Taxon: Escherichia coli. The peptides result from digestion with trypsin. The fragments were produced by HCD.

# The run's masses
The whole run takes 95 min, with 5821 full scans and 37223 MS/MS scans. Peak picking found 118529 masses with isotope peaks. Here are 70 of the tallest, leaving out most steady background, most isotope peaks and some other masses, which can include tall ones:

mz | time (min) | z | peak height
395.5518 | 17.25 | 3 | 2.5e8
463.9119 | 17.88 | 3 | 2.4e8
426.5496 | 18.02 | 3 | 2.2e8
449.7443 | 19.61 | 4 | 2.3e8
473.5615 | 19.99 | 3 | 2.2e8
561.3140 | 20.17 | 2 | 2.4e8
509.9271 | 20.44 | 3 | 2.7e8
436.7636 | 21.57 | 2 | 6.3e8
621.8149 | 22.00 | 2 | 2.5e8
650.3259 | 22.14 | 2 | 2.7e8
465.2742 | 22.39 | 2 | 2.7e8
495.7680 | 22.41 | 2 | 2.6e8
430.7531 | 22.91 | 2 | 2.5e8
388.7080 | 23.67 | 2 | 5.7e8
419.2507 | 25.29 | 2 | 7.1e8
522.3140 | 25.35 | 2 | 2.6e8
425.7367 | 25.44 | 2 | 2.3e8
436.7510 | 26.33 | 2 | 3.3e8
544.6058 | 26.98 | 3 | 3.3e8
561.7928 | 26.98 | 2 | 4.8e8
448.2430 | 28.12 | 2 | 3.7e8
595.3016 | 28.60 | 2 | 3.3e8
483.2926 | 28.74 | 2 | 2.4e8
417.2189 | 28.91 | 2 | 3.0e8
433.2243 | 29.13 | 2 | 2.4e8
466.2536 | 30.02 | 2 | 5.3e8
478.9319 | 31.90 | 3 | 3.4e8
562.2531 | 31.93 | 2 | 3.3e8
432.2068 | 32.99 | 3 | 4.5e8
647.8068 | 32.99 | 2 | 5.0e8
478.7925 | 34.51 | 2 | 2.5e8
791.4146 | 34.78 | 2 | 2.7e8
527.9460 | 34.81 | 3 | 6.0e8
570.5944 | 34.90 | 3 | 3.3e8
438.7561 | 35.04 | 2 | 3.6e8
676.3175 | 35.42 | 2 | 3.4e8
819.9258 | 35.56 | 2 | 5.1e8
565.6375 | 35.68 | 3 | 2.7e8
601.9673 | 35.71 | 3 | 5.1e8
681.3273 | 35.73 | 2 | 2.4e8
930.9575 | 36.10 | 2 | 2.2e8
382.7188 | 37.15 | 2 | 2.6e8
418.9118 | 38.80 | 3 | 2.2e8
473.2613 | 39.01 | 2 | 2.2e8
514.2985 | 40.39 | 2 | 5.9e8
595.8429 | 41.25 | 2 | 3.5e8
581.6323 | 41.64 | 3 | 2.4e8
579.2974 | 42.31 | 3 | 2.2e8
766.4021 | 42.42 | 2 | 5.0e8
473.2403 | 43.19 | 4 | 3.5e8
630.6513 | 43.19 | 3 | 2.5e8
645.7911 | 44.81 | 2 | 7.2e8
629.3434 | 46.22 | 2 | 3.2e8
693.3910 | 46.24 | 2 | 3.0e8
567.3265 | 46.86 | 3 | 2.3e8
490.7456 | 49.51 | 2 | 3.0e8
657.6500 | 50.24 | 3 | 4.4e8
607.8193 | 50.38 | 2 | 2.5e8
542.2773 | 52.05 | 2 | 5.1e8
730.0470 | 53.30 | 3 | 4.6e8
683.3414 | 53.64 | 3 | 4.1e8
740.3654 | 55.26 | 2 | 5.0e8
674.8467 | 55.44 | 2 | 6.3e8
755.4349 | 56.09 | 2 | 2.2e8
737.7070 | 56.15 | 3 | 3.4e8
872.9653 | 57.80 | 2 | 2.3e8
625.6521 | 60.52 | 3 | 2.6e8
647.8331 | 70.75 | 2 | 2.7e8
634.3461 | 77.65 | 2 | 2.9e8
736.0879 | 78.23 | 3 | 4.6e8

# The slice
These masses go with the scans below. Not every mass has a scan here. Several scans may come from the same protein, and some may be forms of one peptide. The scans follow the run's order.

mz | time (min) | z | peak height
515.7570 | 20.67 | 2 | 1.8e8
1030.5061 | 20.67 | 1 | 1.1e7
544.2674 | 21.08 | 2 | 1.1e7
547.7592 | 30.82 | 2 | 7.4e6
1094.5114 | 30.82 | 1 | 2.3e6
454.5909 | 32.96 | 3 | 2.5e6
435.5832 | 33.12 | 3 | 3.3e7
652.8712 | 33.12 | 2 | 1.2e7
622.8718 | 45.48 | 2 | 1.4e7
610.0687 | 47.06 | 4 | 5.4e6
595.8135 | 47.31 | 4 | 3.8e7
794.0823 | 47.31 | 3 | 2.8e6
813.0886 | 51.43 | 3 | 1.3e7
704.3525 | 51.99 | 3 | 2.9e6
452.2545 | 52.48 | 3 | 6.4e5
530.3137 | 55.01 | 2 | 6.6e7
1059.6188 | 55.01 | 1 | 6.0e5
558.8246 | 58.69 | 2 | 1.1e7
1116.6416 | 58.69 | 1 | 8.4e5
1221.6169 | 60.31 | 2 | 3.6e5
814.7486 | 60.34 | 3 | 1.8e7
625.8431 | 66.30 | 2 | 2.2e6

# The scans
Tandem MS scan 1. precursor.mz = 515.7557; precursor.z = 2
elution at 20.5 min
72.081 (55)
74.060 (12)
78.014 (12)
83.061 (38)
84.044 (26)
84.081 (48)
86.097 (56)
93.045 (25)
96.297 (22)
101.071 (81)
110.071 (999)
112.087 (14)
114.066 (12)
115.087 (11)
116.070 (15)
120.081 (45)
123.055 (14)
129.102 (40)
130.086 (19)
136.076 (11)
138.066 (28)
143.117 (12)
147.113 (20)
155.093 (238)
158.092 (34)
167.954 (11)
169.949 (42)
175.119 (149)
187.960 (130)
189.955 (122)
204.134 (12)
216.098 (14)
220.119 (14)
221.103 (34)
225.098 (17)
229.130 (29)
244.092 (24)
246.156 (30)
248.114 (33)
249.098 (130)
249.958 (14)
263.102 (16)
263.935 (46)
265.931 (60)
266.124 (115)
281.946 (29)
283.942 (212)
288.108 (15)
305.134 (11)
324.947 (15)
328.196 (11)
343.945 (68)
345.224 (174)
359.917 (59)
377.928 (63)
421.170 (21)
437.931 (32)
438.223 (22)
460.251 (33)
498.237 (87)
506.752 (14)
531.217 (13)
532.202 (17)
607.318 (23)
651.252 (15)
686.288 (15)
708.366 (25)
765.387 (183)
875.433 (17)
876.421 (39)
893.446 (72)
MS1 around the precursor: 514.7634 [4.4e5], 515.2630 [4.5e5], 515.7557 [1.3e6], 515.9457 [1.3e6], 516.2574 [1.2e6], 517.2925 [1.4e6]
Ion assignments:
y1 +R	175.119
y2 +A	246.156
y3 +V	345.224
y4 +D	460.251
y5 +F	607.318
y6 +T	708.366
y7 +G	765.387
y8 +Q	893.446
b2 +HQ	266.124
b6	686.288
y1-NH3	158.092
y2-NH3	229.130
y3-NH3	328.196
y8-H2O	875.433
y8-NH3	876.421
y8-H2O(2+)	438.223
b2-H2O	248.114
b2-NH3	249.098
b3-H2O	305.134
precursor-H2O(2+)	506.752
int FD	263.102
int GTFD	421.170
immonium V	72.081
immonium T	74.060
immonium Q-NH3	84.044
immonium Q	101.071
immonium H	110.071
immonium R-NH3	112.087
immonium F	120.081
Peptide: HQGTFDVAR
Confidence: 0.99
Other candidates: n/a
Source protein: Periplasmic oligopeptide-binding protein OppA (oppA, P23843)

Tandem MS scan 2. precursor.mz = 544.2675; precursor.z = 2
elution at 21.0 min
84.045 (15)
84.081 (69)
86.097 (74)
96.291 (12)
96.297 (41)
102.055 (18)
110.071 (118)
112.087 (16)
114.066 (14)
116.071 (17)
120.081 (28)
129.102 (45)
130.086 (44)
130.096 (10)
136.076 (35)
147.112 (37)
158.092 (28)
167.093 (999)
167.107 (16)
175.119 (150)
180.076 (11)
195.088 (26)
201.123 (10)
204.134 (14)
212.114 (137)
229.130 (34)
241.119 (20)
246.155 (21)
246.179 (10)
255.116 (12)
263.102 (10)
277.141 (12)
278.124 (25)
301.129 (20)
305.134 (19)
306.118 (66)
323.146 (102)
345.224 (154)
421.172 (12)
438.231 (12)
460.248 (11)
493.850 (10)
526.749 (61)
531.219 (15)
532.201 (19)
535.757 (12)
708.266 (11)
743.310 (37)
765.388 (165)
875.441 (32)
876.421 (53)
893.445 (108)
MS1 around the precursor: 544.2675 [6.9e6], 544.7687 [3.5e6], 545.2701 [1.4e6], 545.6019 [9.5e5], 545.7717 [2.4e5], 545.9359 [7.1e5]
Relative to scan 1, the neutral mass is about 57.02 Da heavier. The peaks in common include scan 1's y1, y2, y3, y4, y7 and y8. Shifted by that mass: that scan's b2 to 323.146, b6 to 743.310.
Ion assignments:
y1 +R	175.119
y2 +A	246.155
y3 +V	345.224
y4 +D	460.248
y7 +GTF	765.388
y8 +Q	893.445
b1 +(+57.02)-H	195.088
b2 +Q	323.146
b6	743.310
y1-NH3	158.092
y2-NH3	229.130
y8-H2O	875.441
y8-NH3	876.421
b2-H2O	305.134
b2-NH3	306.118
a1	167.093
precursor-NH3(2+)	535.757
int FD	263.102
int GTFD	421.172
immonium Q-NH3	84.045
immonium H	110.071
immonium R-NH3	112.087
immonium F	120.081
Peptide: (+57.02)-HQGTFDVAR
Confidence: 0.65
Other candidates: H(+57.02)QGTFDVAR 0.20
Localization is not certain.
Source protein: Periplasmic oligopeptide-binding protein OppA (oppA, P23843)

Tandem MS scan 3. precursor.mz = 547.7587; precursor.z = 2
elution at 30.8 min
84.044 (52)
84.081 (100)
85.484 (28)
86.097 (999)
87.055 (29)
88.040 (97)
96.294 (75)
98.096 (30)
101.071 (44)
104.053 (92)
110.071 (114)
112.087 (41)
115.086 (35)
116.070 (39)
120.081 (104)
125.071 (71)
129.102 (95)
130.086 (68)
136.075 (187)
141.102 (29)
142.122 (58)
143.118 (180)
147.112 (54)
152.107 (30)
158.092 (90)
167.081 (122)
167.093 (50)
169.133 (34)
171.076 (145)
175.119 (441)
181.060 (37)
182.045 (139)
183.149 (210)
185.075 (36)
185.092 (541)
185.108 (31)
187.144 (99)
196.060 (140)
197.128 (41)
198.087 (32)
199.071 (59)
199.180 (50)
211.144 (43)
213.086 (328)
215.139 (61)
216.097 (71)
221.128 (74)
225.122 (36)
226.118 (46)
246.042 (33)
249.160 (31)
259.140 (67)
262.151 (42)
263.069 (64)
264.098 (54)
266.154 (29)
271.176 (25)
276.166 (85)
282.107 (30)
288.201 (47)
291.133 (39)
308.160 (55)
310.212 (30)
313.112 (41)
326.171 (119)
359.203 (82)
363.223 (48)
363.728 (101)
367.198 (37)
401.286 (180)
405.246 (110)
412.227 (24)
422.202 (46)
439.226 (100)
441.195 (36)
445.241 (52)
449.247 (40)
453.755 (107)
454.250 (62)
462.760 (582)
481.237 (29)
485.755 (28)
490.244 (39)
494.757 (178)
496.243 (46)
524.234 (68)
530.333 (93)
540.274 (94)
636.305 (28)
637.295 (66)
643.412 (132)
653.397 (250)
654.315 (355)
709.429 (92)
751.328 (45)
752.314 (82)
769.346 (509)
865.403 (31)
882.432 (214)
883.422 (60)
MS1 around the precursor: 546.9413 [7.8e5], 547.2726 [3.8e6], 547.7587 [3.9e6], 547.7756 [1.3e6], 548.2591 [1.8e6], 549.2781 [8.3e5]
Ion assignments:
y1 +R	175.119
y2 +T	276.166
y3 +Y	439.226
y4 +T	540.274
y5 +N	654.315
y6 +D	769.346
y7 +L	882.432
y8(2+) +P	490.244
b2 +DP	213.086
b3 +L	326.171
b4 +D	441.195
y1-NH3	158.092
y2-NH3	259.140
y3-NH3	422.202
y5-H2O	636.305
y5-NH3	637.295
y6-H2O	751.328
y6-NH3	752.314
y7-NH3	865.403
y8-H2O(2+)	481.237
b3-H2O	308.160
a1	88.040
a2	185.092
int PL-CO	183.149
int NT-H2O	198.087
int PL	211.144
int NT	216.097
immonium L/I	86.097
immonium N	87.055
immonium R-NH3	112.087
immonium Y	136.075
Peptide: DPLDNTYTR
Confidence: 0.99
Other candidates: n/a
Source protein: Periplasmic oligopeptide-binding protein OppA (oppA, P23843)

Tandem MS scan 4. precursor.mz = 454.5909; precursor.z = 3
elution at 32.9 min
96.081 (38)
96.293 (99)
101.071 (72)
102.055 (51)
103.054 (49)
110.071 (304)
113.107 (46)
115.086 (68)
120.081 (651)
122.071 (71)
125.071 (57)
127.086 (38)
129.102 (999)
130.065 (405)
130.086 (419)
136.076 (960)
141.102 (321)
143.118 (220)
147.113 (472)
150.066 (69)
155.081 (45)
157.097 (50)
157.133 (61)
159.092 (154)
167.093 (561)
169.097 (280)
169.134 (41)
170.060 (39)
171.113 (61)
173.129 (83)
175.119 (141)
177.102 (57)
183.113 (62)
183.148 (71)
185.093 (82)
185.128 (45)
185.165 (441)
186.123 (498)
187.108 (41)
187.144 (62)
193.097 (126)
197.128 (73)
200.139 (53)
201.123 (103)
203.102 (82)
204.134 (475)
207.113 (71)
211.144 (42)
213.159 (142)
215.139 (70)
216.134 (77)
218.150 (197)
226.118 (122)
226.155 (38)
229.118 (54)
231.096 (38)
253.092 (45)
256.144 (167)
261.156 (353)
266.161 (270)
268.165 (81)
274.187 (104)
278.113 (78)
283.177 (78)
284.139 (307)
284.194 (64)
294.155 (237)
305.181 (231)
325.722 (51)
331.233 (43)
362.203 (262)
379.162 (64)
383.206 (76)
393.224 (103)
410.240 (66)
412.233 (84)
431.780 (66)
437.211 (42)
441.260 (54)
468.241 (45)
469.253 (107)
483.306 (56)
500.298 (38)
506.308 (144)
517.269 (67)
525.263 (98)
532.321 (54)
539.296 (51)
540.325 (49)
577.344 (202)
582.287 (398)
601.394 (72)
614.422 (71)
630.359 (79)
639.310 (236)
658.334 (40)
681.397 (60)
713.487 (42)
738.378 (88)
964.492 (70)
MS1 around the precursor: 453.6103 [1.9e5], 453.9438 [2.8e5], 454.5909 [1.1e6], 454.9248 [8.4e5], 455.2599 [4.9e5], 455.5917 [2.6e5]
Ion assignments:
y1 +K	147.113
y2 +G	204.134
y3 +T	305.181
y4 +Y	468.241
y5 +G	525.263
y6 +G	582.287
y9 +PWV	964.492
b1 +(+57.02)-L	171.113
y1-H2O	129.102
y1-NH3	130.086
y2-H2O	186.123
y2-NH3	187.108
a1	143.118
int GGY	278.113
int GGYT	379.162
int PWV	383.206
int KPW	412.233
immonium Y	136.076
immonium W	159.092
Peptide: (+57.02)-LVKPWVGGYTGK
Confidence: 0.55
Other candidates: LVK(+57.02)PWVGGYTGK 0.15
Localization is not certain.
Source protein: Periplasmic oligopeptide-binding protein OppA (oppA, P23843), if the peptide is right

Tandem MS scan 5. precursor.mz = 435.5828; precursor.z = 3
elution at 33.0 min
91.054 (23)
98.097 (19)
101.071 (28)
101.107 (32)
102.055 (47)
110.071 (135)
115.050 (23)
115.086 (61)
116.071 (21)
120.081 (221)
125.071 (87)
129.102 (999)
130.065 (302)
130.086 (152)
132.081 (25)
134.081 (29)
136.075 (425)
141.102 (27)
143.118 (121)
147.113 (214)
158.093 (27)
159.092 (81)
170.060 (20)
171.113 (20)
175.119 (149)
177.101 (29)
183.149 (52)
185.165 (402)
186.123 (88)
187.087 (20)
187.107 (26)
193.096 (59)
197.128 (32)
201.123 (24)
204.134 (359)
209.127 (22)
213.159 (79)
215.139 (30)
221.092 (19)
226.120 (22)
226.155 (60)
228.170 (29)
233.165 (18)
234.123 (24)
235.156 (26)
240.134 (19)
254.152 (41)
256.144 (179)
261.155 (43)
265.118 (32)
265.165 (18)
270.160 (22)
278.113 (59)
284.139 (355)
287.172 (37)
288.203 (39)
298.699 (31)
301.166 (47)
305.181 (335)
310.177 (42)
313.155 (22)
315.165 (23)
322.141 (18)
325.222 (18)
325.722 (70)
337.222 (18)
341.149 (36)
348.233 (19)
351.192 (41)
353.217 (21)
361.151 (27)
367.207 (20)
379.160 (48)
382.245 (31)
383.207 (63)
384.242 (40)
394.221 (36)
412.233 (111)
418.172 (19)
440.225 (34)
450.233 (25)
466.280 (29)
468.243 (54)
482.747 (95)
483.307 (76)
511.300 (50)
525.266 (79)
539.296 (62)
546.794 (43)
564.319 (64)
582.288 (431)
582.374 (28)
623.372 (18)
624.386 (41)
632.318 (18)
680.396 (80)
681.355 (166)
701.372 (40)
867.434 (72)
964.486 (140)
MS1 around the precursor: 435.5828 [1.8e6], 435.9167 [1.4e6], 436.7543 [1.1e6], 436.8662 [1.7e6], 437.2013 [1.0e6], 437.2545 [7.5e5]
Ion assignments:
y1 +K	147.113
y2 +G	204.134
y3 +T	305.181
y4 +Y	468.243
y5 +G	525.266
y6 +G	582.288
y7 +V	681.355
y8 +W	867.434
y9 +P	964.486
y9(2+)	482.747
y10(2+) +K	546.794
b2 +LV	213.159
b5 +KPW	624.386
y1-H2O	129.102
y1-NH3	130.086
y2-H2O	186.123
y2-NH3	187.107
y3-H2O	287.172
y4-H2O	450.233
a2	185.165
int GGY	278.113
int GYT	322.141
int VKP	325.222
int GGYT	379.160
int PWV	383.207
int KPW	412.233
int PWVG	440.225
int VKPW	511.300
immonium K	101.107
immonium Y	136.075
immonium W	159.092
Peptide: LVKPWVGGYTGK
Confidence: 0.99
Other candidates: n/a
Source protein: Periplasmic oligopeptide-binding protein OppA (oppA, P23843)

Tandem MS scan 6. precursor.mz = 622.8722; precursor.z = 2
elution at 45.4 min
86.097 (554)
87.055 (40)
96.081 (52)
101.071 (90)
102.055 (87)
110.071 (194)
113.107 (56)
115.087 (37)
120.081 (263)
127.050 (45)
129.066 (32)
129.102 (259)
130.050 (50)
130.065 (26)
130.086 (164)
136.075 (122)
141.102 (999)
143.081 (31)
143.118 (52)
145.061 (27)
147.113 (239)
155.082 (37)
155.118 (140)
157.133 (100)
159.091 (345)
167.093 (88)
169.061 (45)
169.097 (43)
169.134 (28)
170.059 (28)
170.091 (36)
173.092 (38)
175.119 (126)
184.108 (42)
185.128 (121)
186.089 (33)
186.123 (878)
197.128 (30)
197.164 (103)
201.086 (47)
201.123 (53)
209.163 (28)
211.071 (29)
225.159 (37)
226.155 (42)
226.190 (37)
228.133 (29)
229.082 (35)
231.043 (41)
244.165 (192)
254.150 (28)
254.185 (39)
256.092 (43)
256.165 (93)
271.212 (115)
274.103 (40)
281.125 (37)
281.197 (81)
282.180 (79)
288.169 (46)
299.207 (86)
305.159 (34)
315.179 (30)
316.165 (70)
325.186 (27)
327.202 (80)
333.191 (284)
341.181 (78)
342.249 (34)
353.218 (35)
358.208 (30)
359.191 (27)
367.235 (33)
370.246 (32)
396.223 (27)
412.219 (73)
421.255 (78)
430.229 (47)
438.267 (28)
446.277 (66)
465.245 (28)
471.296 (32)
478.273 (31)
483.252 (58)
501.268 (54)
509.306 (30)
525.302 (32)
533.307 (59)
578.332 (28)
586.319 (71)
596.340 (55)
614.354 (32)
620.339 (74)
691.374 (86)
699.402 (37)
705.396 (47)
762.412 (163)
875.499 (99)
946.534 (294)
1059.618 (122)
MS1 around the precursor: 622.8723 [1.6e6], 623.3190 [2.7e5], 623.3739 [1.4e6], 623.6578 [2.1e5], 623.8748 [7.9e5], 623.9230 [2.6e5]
Ion assignments:
y1 +K	147.113
y2 +W	333.191
y3 +L	446.277
y4 +S	533.307
y5 +S	620.339
y6 +A	691.374
y7 +A	762.412
y8 +I	875.499
y9 +A	946.534
y10 +L	1059.618
b1 +(+57.02)-K	186.123
b2 +L	299.207
b3 +A	370.246
y1-H2O	129.102
y1-NH3	130.086
y2-H2O	315.179
y2-NH3	316.165
b2-H2O	281.197
b2-NH3	282.180
b3-NH3	353.218
a2	271.212
a3	342.249
precursor-NH3(2+)	614.354
int AA-CO	115.087
int AA	143.081
int LA-CO	157.133
int LA	185.128
int SL	201.123
int AIA	256.165
int AIAA	327.202
int ASSL	359.191
immonium L/I	86.097
immonium W	159.091
Peptide: (+57.02)-KLAIAASSLWK
Confidence: 0.85
Other candidates: n/a
Source protein: Periplasmic oligopeptide-binding protein OppA (oppA, P23843)

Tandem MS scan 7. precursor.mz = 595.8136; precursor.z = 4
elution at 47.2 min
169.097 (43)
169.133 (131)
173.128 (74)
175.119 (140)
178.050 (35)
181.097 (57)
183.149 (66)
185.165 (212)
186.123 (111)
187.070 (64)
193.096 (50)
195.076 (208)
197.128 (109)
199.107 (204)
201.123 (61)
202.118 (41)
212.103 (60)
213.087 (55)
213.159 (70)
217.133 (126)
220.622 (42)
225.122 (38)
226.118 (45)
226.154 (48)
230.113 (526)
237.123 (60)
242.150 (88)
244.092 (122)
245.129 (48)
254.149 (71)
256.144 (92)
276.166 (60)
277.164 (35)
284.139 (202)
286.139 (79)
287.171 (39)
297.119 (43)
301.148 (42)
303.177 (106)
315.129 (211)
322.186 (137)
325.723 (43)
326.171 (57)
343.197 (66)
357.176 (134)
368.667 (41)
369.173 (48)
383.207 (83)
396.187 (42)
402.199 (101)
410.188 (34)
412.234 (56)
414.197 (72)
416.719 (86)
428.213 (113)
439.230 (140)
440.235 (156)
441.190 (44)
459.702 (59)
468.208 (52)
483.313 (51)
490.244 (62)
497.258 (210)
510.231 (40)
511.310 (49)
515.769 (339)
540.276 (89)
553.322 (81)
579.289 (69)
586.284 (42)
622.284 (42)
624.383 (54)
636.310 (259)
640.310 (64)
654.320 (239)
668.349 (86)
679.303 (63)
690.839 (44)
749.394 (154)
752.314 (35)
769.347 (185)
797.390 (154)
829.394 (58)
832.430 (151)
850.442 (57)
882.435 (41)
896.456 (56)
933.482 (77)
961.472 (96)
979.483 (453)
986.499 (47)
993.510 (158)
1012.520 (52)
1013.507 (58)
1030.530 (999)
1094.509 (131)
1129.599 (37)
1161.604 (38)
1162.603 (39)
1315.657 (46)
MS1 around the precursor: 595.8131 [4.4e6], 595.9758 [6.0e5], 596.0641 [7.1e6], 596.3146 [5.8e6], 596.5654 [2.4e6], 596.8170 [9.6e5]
Against scan 3, this peptide measures about 1285.72 Da heavier. The peaks in common include scan 3's y1, y2, y3, y4, y5, y6, y7 and y8(2+).
Ion assignments:
y1 +R	175.119
y2 +T	276.166
y3 +Y	439.230
y4 +T	540.276
y5 +N	654.320
y6 +D	769.347
y7 +L	882.435
y8 +P	979.483
y8(2+)	490.244
y9 +D	1094.509
y11(2+) +GK	640.310
y12(2+) +T	690.839
y15(2+) +GGY	829.394
y16(3+) +V	586.284
b2 +LV	213.159
b5 +KPW	624.383
y5-H2O	636.310
y6-NH3	752.314
y8-H2O	961.472
a2	185.165
int TGK	287.171
int GKD	301.148
int DPL	326.171
int PWV	383.207
int TGKD	402.199
int KPW	412.234
Peptide: LVKPWVGGYTGKDPLDNTYTR
Confidence: 0.99
Other candidates: n/a
Source protein: Periplasmic oligopeptide-binding protein OppA (oppA, P23843)

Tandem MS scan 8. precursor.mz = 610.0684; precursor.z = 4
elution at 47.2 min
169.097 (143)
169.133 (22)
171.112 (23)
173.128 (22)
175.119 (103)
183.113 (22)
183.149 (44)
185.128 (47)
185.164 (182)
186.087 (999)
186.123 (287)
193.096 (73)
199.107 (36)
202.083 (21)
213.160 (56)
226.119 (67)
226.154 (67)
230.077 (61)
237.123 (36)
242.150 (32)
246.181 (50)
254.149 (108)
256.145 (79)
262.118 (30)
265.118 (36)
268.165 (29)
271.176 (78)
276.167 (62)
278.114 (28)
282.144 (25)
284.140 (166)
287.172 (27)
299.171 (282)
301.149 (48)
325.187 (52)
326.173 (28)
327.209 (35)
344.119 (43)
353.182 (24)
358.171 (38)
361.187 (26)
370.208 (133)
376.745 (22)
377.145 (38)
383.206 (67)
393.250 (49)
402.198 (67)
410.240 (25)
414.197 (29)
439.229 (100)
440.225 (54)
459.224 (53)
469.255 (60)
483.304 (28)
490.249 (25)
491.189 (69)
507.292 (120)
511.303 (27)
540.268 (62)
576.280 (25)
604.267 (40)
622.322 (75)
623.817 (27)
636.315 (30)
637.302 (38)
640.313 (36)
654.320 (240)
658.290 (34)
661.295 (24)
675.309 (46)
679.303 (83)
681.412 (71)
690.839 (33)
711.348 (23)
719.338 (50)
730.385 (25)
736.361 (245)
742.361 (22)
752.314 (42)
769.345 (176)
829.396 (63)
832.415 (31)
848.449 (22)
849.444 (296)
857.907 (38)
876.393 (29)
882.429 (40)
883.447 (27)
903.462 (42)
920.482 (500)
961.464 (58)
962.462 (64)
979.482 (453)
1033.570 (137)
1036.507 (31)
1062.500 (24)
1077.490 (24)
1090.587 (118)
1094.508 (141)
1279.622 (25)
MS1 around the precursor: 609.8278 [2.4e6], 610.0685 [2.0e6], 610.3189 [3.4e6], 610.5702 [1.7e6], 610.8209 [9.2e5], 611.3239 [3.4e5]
Compared with scan 7, this peptide measures about 57.02 Da heavier. The peaks in common include that scan's y6, y7, y8, y8(2+), y9, y11(2+), y12(2+) and y15(2+). Moved by the same mass: scan 7's b5 to 681.412.
Ion assignments:
y1 +R	175.119
y2 +T	276.167
y3 +Y	439.229
y5 +NT	654.320
y6 +D	769.345
y7 +L	882.429
y8 +P	979.482
y8(2+)	490.249
y9 +D	1094.508
y11 +GK	1279.622
y11(2+)	640.313
y12(2+) +T	690.839
y15(2+) +GGY	829.396
b1 +(+57.02)-L	171.112
b5	681.412
y5-H2O	636.315
y6-NH3	752.314
y8-H2O	961.464
y8-NH3	962.462
y9-NH3	1077.490
int GGY	278.114
int TGK	287.172
int GKD	301.149
int DPL	326.173
int PWV	383.206
int TGKD	402.198
int PWVG	440.225
int VKPW	511.303
Peptide: (+57.02)-LVKPWVGGYTGKDPLDNTYTR
Confidence: 0.55
Other candidates: LVK(+57.02)PWVGGYTGKDPLDNTYTR 0.10
Localization is not certain.
Source protein: Periplasmic oligopeptide-binding protein OppA (oppA, P23843), if the peptide is right

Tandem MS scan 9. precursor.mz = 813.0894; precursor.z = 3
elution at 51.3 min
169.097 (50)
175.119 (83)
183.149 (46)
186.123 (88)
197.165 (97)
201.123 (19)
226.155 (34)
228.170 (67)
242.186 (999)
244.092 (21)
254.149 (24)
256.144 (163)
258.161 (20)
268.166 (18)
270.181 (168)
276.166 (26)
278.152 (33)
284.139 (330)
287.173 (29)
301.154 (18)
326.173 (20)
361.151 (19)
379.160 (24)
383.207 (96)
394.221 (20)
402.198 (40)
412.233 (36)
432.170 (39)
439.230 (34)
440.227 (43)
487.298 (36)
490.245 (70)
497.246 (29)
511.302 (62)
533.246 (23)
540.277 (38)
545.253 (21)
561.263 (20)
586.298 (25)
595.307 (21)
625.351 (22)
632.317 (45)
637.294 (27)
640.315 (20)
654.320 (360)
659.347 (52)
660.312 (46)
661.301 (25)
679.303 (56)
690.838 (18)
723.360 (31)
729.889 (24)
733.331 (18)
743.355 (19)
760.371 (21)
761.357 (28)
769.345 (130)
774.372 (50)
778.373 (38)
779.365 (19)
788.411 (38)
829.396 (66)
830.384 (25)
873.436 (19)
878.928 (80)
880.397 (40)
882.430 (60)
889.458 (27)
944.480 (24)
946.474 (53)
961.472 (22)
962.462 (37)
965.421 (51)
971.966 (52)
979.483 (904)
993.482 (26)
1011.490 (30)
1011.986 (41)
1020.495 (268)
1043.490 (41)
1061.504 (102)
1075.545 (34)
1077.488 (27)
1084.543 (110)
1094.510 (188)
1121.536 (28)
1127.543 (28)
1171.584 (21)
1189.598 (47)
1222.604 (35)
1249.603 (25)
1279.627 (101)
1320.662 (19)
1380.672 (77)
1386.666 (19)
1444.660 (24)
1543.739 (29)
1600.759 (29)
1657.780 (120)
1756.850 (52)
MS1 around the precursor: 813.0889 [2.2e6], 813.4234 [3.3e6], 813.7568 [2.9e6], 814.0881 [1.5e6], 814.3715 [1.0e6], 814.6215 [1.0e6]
Compared with scan 7, the neutral mass is about 57.02 Da heavier. The peaks in common include that scan's y6, y7, y8, y8(2+), y9, y11(2+), y12(2+) and y15(2+). Moved by the same mass: that scan's b2 to 270.181.
Ion assignments:
y1 +R	175.119
y2 +T	276.166
y3 +Y	439.230
y4 +T	540.277
y5 +N	654.320
y6 +D	769.345
y7 +L	882.430
y8 +P	979.483
y8(2+)	490.245
y9 +D	1094.510
y10 +K	1222.604
y11 +G	1279.627
y11(2+)	640.315
y12 +T	1380.672
y12(2+)	690.838
y13 +Y	1543.739
y14 +G	1600.759
y15 +G	1657.780
y15(2+)	829.396
y16 +V	1756.850
y16(2+)	878.928
y17(2+) +W	971.966
y18(2+) +P	1020.495
y19(2+) +K	1084.543
y19(3+)	723.360
b2 +(+57.02)-LV	270.181
b13(2+)	729.889
y5-NH3	637.294
y8-H2O	961.472
y8-NH3	962.462
y9-NH3	1077.488
y18-H2O(2+)	1011.490
y18-NH3(2+)	1011.986
y19-H2O(2+)	1075.545
a2	242.186
int GK	186.123
int KP	226.155
int VK	228.170
int PW-CO	256.144
int PW	284.139
int TGK	287.173
int DPL	326.173
int NTY-H2O	361.151
int NTY	379.160
int PWV	383.207
int TGKD	402.198
int KPW	412.233
int PWVG	440.227
int PWVGG	497.246
int VKPW	511.302
int PWVGGY	660.312
Peptide: (+57.02)-LVKPWVGGYTGKDPLDNTYTR
Confidence: 0.75
Other candidates: n/a
Source protein: Periplasmic oligopeptide-binding protein OppA (oppA, P23843), if the peptide is right

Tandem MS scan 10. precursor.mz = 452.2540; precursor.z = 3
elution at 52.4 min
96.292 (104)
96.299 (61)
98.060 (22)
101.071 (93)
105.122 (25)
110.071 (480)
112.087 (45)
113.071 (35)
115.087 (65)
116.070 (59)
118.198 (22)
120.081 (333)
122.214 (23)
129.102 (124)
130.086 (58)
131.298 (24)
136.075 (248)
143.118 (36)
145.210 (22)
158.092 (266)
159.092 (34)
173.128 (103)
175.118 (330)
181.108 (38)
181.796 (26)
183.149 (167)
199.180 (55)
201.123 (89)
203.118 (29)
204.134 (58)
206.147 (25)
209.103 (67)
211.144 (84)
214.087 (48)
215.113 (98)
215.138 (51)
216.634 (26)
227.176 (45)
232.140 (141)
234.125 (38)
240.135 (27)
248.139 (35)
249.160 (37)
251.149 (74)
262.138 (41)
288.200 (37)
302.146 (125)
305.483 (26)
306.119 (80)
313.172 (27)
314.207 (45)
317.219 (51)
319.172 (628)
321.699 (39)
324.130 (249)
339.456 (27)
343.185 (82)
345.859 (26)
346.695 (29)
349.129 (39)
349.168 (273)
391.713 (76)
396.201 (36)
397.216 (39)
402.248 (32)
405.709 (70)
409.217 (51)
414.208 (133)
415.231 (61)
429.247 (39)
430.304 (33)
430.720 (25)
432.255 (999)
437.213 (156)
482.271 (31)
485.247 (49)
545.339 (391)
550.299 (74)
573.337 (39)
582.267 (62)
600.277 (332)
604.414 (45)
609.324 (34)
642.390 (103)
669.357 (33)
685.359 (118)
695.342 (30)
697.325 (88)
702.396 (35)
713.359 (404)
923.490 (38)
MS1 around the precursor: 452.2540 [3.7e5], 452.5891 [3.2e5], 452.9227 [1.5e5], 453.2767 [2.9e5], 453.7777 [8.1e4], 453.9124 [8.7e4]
Ion assignments:
y1 +R	175.118
y2 +G	232.140
y3 +S	319.172
y4 +L	432.255
y4(2+)	216.634
y5 +L	545.339
y6 +P	642.390
y6(2+)	321.699
b3 +YLH	414.208
b4 +A	485.247
b5 +D	600.277
b6 +L	713.359
b7(2+) +P	405.709
b8 +L	923.490
y1-NH3	158.092
y2-NH3	215.113
y3-NH3	302.146
y4-NH3	415.231
b3-H2O	396.201
b4-H2O(2+)	234.125
b5-H2O	582.267
b6-H2O	695.342
a2	249.160
int LS-CO	173.128
int HA-CO	181.108
int LP-CO	183.149
int LL-CO	199.180
int LS	201.123
int HA	209.103
int LP	211.144
int LL	227.176
int LH	251.149
int LLS	314.207
int HAD	324.130
int LHAD	437.213
immonium H	110.071
immonium R-NH3	112.087
immonium Y	136.075
Peptide: YLHADLPLLSGR
Confidence: 0.99
Other candidates: n/a
Source protein: Uncharacterized protein (ECs_5259, Q8XC76)

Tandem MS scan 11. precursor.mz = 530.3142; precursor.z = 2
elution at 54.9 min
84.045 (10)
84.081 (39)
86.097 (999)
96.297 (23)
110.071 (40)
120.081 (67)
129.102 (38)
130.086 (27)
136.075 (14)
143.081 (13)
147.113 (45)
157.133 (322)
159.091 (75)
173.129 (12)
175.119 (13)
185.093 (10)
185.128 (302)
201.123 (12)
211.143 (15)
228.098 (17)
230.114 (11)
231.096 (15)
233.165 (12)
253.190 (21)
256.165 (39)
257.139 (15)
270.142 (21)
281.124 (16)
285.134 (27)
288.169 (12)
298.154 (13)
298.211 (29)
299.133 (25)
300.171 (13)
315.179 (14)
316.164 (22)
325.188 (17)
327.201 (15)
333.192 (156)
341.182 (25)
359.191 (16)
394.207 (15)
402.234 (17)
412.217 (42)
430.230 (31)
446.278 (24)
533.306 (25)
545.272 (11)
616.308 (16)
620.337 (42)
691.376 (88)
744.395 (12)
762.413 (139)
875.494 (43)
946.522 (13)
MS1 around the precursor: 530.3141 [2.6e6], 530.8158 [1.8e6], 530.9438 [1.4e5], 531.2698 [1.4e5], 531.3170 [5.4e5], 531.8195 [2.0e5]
Compared with scan 6, the neutral mass is about 185.12 Da lighter. Shared peaks include that scan's y2, y3, y4, y5, y6, y7, y8 and y9. Moved by the same mass: scan 6's b3 to 185.128 (b2 here).
Ion assignments:
y1 +K	147.113
y2 +W	333.192
y3 +L	446.278
y4 +S	533.306
y5 +S	620.337
y6 +A	691.376
y7 +A	762.413
y8 +I	875.494
y9 +A	946.522
b2 +LA	185.128
b3 +I	298.211
y1-H2O	129.102
y1-NH3	130.086
y2-H2O	315.179
y2-NH3	316.164
y7-H2O	744.395
a2	157.133
int AA	143.081
int SL-CO	173.129
int SL	201.123
int AAS	230.114
int AIA	256.165
int LW	300.171
int AIAA	327.201
int ASSL	359.191
immonium K-NH3	84.081
immonium L/I	86.097
immonium W	159.091
Peptide: LAIAASSLWK
Confidence: 0.99
Other candidates: n/a
Source protein: Periplasmic oligopeptide-binding protein OppA (oppA, P23843)

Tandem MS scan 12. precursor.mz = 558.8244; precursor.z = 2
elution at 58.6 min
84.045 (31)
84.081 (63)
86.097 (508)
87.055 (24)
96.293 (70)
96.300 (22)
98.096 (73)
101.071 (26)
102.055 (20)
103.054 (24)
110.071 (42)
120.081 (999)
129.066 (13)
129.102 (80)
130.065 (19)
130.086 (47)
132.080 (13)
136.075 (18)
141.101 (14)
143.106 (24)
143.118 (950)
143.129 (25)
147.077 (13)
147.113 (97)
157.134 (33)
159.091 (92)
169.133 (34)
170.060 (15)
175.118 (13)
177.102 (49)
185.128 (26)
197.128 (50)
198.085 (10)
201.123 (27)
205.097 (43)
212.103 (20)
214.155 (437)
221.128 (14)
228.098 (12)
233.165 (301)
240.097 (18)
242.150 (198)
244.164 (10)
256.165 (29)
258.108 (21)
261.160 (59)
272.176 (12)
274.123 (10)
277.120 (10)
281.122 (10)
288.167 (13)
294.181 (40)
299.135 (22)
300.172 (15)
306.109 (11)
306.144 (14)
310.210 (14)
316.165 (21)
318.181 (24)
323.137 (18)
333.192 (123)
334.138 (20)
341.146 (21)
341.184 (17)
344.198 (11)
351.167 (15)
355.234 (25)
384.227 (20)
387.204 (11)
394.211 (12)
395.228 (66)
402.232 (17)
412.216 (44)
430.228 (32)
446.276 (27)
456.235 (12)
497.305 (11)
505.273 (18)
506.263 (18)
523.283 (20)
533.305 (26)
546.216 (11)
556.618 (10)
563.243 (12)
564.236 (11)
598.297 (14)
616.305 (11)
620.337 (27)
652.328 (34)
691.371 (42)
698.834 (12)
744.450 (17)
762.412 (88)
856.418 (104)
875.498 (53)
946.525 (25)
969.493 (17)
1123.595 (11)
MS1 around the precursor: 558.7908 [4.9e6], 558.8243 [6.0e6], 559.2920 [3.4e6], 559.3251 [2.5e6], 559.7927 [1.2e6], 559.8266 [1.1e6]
Relative to scan 11, this peptide measures about 57.02 Da heavier. The peaks in common include that scan's y2, y3, y4, y5, y6, y7, y8 and y9. Shifted by that mass: scan 11's b2 to 242.150, b3 to 355.234.
Ion assignments:
y1 +K	147.113
y2 +W	333.192
y3 +L	446.276
y4 +S	533.305
y5 +S	620.337
y6 +A	691.371
y7 +A	762.412
y8 +I	875.498
y9 +A	946.525
b2 +(+57.02)-LA	242.150
b3 +I	355.234
b5 +AA	497.305
y1-H2O	129.102
y1-NH3	130.086
y2-NH3	316.165
a1	143.118
a2	214.155
int AI-CO	157.134
int AI	185.128
int SL	201.123
int AIA	256.165
int LW-CO	272.176
int LW	300.172
int SLW	387.204
immonium K-NH3	84.081
immonium L/I	86.097
immonium W	159.091
Peptide: (+57.02)-LAIAASSLWK
Confidence: 0.90
Other candidates: n/a
Source protein: Periplasmic oligopeptide-binding protein OppA (oppA, P23843)

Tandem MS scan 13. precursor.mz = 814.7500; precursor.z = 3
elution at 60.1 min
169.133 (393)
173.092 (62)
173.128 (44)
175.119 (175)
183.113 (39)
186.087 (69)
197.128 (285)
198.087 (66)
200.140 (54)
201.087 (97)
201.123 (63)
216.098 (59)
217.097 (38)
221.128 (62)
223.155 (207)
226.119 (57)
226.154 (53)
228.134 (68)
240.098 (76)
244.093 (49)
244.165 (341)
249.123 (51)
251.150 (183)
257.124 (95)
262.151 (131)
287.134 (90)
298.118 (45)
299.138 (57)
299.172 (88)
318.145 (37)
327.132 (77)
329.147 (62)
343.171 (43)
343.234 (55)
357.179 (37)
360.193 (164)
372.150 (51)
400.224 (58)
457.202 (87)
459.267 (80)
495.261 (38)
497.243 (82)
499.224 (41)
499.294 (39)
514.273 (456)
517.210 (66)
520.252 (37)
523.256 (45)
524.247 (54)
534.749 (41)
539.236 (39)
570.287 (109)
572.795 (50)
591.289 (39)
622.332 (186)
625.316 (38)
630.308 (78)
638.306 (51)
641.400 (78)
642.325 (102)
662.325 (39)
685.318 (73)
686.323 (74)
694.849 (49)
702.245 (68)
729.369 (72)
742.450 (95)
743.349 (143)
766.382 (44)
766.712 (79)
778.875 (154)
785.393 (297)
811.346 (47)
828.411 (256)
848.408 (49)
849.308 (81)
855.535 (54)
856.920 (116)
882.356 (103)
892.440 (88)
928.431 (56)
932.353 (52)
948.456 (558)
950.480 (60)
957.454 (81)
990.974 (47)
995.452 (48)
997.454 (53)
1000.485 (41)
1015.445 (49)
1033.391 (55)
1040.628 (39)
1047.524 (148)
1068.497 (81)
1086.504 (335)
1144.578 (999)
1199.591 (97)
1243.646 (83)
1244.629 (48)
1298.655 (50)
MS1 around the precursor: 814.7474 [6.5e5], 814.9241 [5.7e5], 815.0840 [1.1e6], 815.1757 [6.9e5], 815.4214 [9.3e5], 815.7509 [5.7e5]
Ion assignments:
y1 +R	175.119
y4 +VNA	459.267
y5 +Y	622.332
y6 +Y	785.393
y7 +Y	948.456
y8 +V	1047.524
y9 +P	1144.578
y9(2+)	572.795
y10 +V	1243.646
b2 +AE	201.087
b3 +Q	329.147
b4 +Q	457.202
b5 +L	570.287
b6 +D	685.318
b8 +KD	928.431
b10 +SA	1086.504
b11 +I	1199.591
b12 +V	1298.655
y3-NH3	343.171
b9-H2O	997.454
b10-H2O	1068.497
b10-H2O(2+)	534.749
b11-H2O(2+)	591.289
a2	173.092
int QLD	357.179
int PVY	360.193
int PVYY	523.256
int PVYYY	686.323
Peptide: AEQQLDKDSAIVPVYYYVNAR
Confidence: 0.99
Other candidates: n/a
Source protein: Periplasmic oligopeptide-binding protein OppA (oppA, P23843)

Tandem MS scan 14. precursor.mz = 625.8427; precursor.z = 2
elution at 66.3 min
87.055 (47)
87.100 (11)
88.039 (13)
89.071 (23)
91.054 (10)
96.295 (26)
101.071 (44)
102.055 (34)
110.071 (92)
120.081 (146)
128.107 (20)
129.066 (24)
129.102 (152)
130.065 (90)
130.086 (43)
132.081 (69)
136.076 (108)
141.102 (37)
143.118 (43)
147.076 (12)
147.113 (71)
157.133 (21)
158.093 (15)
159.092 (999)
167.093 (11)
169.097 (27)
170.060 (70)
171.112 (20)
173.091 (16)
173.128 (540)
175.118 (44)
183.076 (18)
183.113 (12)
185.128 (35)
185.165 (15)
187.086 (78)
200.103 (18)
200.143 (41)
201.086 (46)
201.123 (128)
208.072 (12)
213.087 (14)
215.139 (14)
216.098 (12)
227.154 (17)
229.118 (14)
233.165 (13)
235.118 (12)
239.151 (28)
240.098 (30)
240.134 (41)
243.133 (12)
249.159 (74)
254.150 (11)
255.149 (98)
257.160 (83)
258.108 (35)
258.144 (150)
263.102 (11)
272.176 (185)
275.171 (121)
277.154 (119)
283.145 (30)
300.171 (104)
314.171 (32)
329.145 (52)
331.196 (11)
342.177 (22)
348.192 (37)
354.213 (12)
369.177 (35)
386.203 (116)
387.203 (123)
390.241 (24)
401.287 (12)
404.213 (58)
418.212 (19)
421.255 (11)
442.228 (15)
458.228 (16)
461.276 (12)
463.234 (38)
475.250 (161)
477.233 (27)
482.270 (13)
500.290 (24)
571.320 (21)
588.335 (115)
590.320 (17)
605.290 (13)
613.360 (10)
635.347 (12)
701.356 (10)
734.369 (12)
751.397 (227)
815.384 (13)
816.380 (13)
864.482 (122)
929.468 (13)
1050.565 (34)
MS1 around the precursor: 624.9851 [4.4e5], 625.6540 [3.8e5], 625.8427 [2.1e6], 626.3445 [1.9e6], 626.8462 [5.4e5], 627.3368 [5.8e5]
Ion assignments:
y1 +K	147.113
y2 +Q	275.171
y3 +E	404.213
y4 +A	475.250
y5 +L	588.335
y6 +Y	751.397
y7 +L	864.482
y8 +W	1050.565
b2 +SL	201.123
b3 +W	387.203
b4 +L	500.290
y1-H2O	129.102
y1-NH3	130.086
y2-H2O	257.160
y2-NH3	258.144
y3-H2O	386.203
y4-NH3	458.228
y6-NH3	734.369
b2-H2O	183.113
a2	173.128
int LA-CO	157.133
int AE-CO	173.091
int AE-H2O	183.076
int LA	185.128
int AE	201.086
int EQ-H2O	240.098
int LY-CO	249.159
int EQ	258.108
int LW-CO	272.176
int LY	277.154
int LW	300.171
int LAE	314.171
int AEQ	329.145
int YLA	348.192
int LYL	390.241
int LAEQ	442.228
int LYLA	461.276
int WLY	463.234
int YLAE	477.233
immonium Q	101.071
immonium E	102.055
immonium Y	136.076
immonium W	159.092
Peptide: SLWLYLAEQK
Confidence: 0.99
Other candidates: n/a
Source protein: Lipoprotein NlpI (nlpI, P0AFB3)

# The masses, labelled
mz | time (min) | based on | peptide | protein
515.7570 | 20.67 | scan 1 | HQGTFDVAR | oppA
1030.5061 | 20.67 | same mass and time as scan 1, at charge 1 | HQGTFDVAR | oppA
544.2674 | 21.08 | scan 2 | (+57.02)-HQGTFDVAR (site uncertain) | oppA
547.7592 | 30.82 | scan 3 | DPLDNTYTR | oppA
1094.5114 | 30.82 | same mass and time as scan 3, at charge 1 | DPLDNTYTR | oppA
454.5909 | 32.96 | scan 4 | (+57.02)-LVKPWVGGYTGK (uncertain) | oppA, if the peptide is right
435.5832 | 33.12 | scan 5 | LVKPWVGGYTGK | oppA
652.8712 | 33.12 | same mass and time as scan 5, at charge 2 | LVKPWVGGYTGK | oppA
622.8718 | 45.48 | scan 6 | (+57.02)-KLAIAASSLWK | oppA
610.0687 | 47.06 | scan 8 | (+57.02)-LVKPWVGGYTGKDPLDNTYTR (uncertain) | oppA, if the peptide is right
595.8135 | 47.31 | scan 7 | LVKPWVGGYTGKDPLDNTYTR | oppA
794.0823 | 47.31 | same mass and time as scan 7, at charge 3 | LVKPWVGGYTGKDPLDNTYTR | oppA
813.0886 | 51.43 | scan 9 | (+57.02)-LVKPWVGGYTGKDPLDNTYTR (uncertain) | oppA, if the peptide is right
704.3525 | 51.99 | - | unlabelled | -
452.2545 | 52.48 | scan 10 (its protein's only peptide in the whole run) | YLHADLPLLSGR | Uncharacterized protein (Q8XC76) (rests on one peptide)
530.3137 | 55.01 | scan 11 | LAIAASSLWK | oppA
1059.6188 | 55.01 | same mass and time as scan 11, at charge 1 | LAIAASSLWK | oppA
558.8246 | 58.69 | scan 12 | (+57.02)-LAIAASSLWK | oppA
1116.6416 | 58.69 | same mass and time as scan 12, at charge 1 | (+57.02)-LAIAASSLWK | oppA
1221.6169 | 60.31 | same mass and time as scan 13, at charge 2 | AEQQLDKDSAIVPVYYYVNAR | oppA
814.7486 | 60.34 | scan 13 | AEQQLDKDSAIVPVYYYVNAR | oppA
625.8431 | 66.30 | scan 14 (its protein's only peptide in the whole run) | SLWLYLAEQK | nlpI (rests on one peptide)

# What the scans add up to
- Scans 1, 2, 3, 5, 6, 7, 11, 12 and 13: 7 peptides of Periplasmic oligopeptide-binding protein OppA (oppA, P23843). These scans cover residues 399-409, 431-439 and 495-536 of its 543 residues. Scans 4, 8 and 9 may belong here too.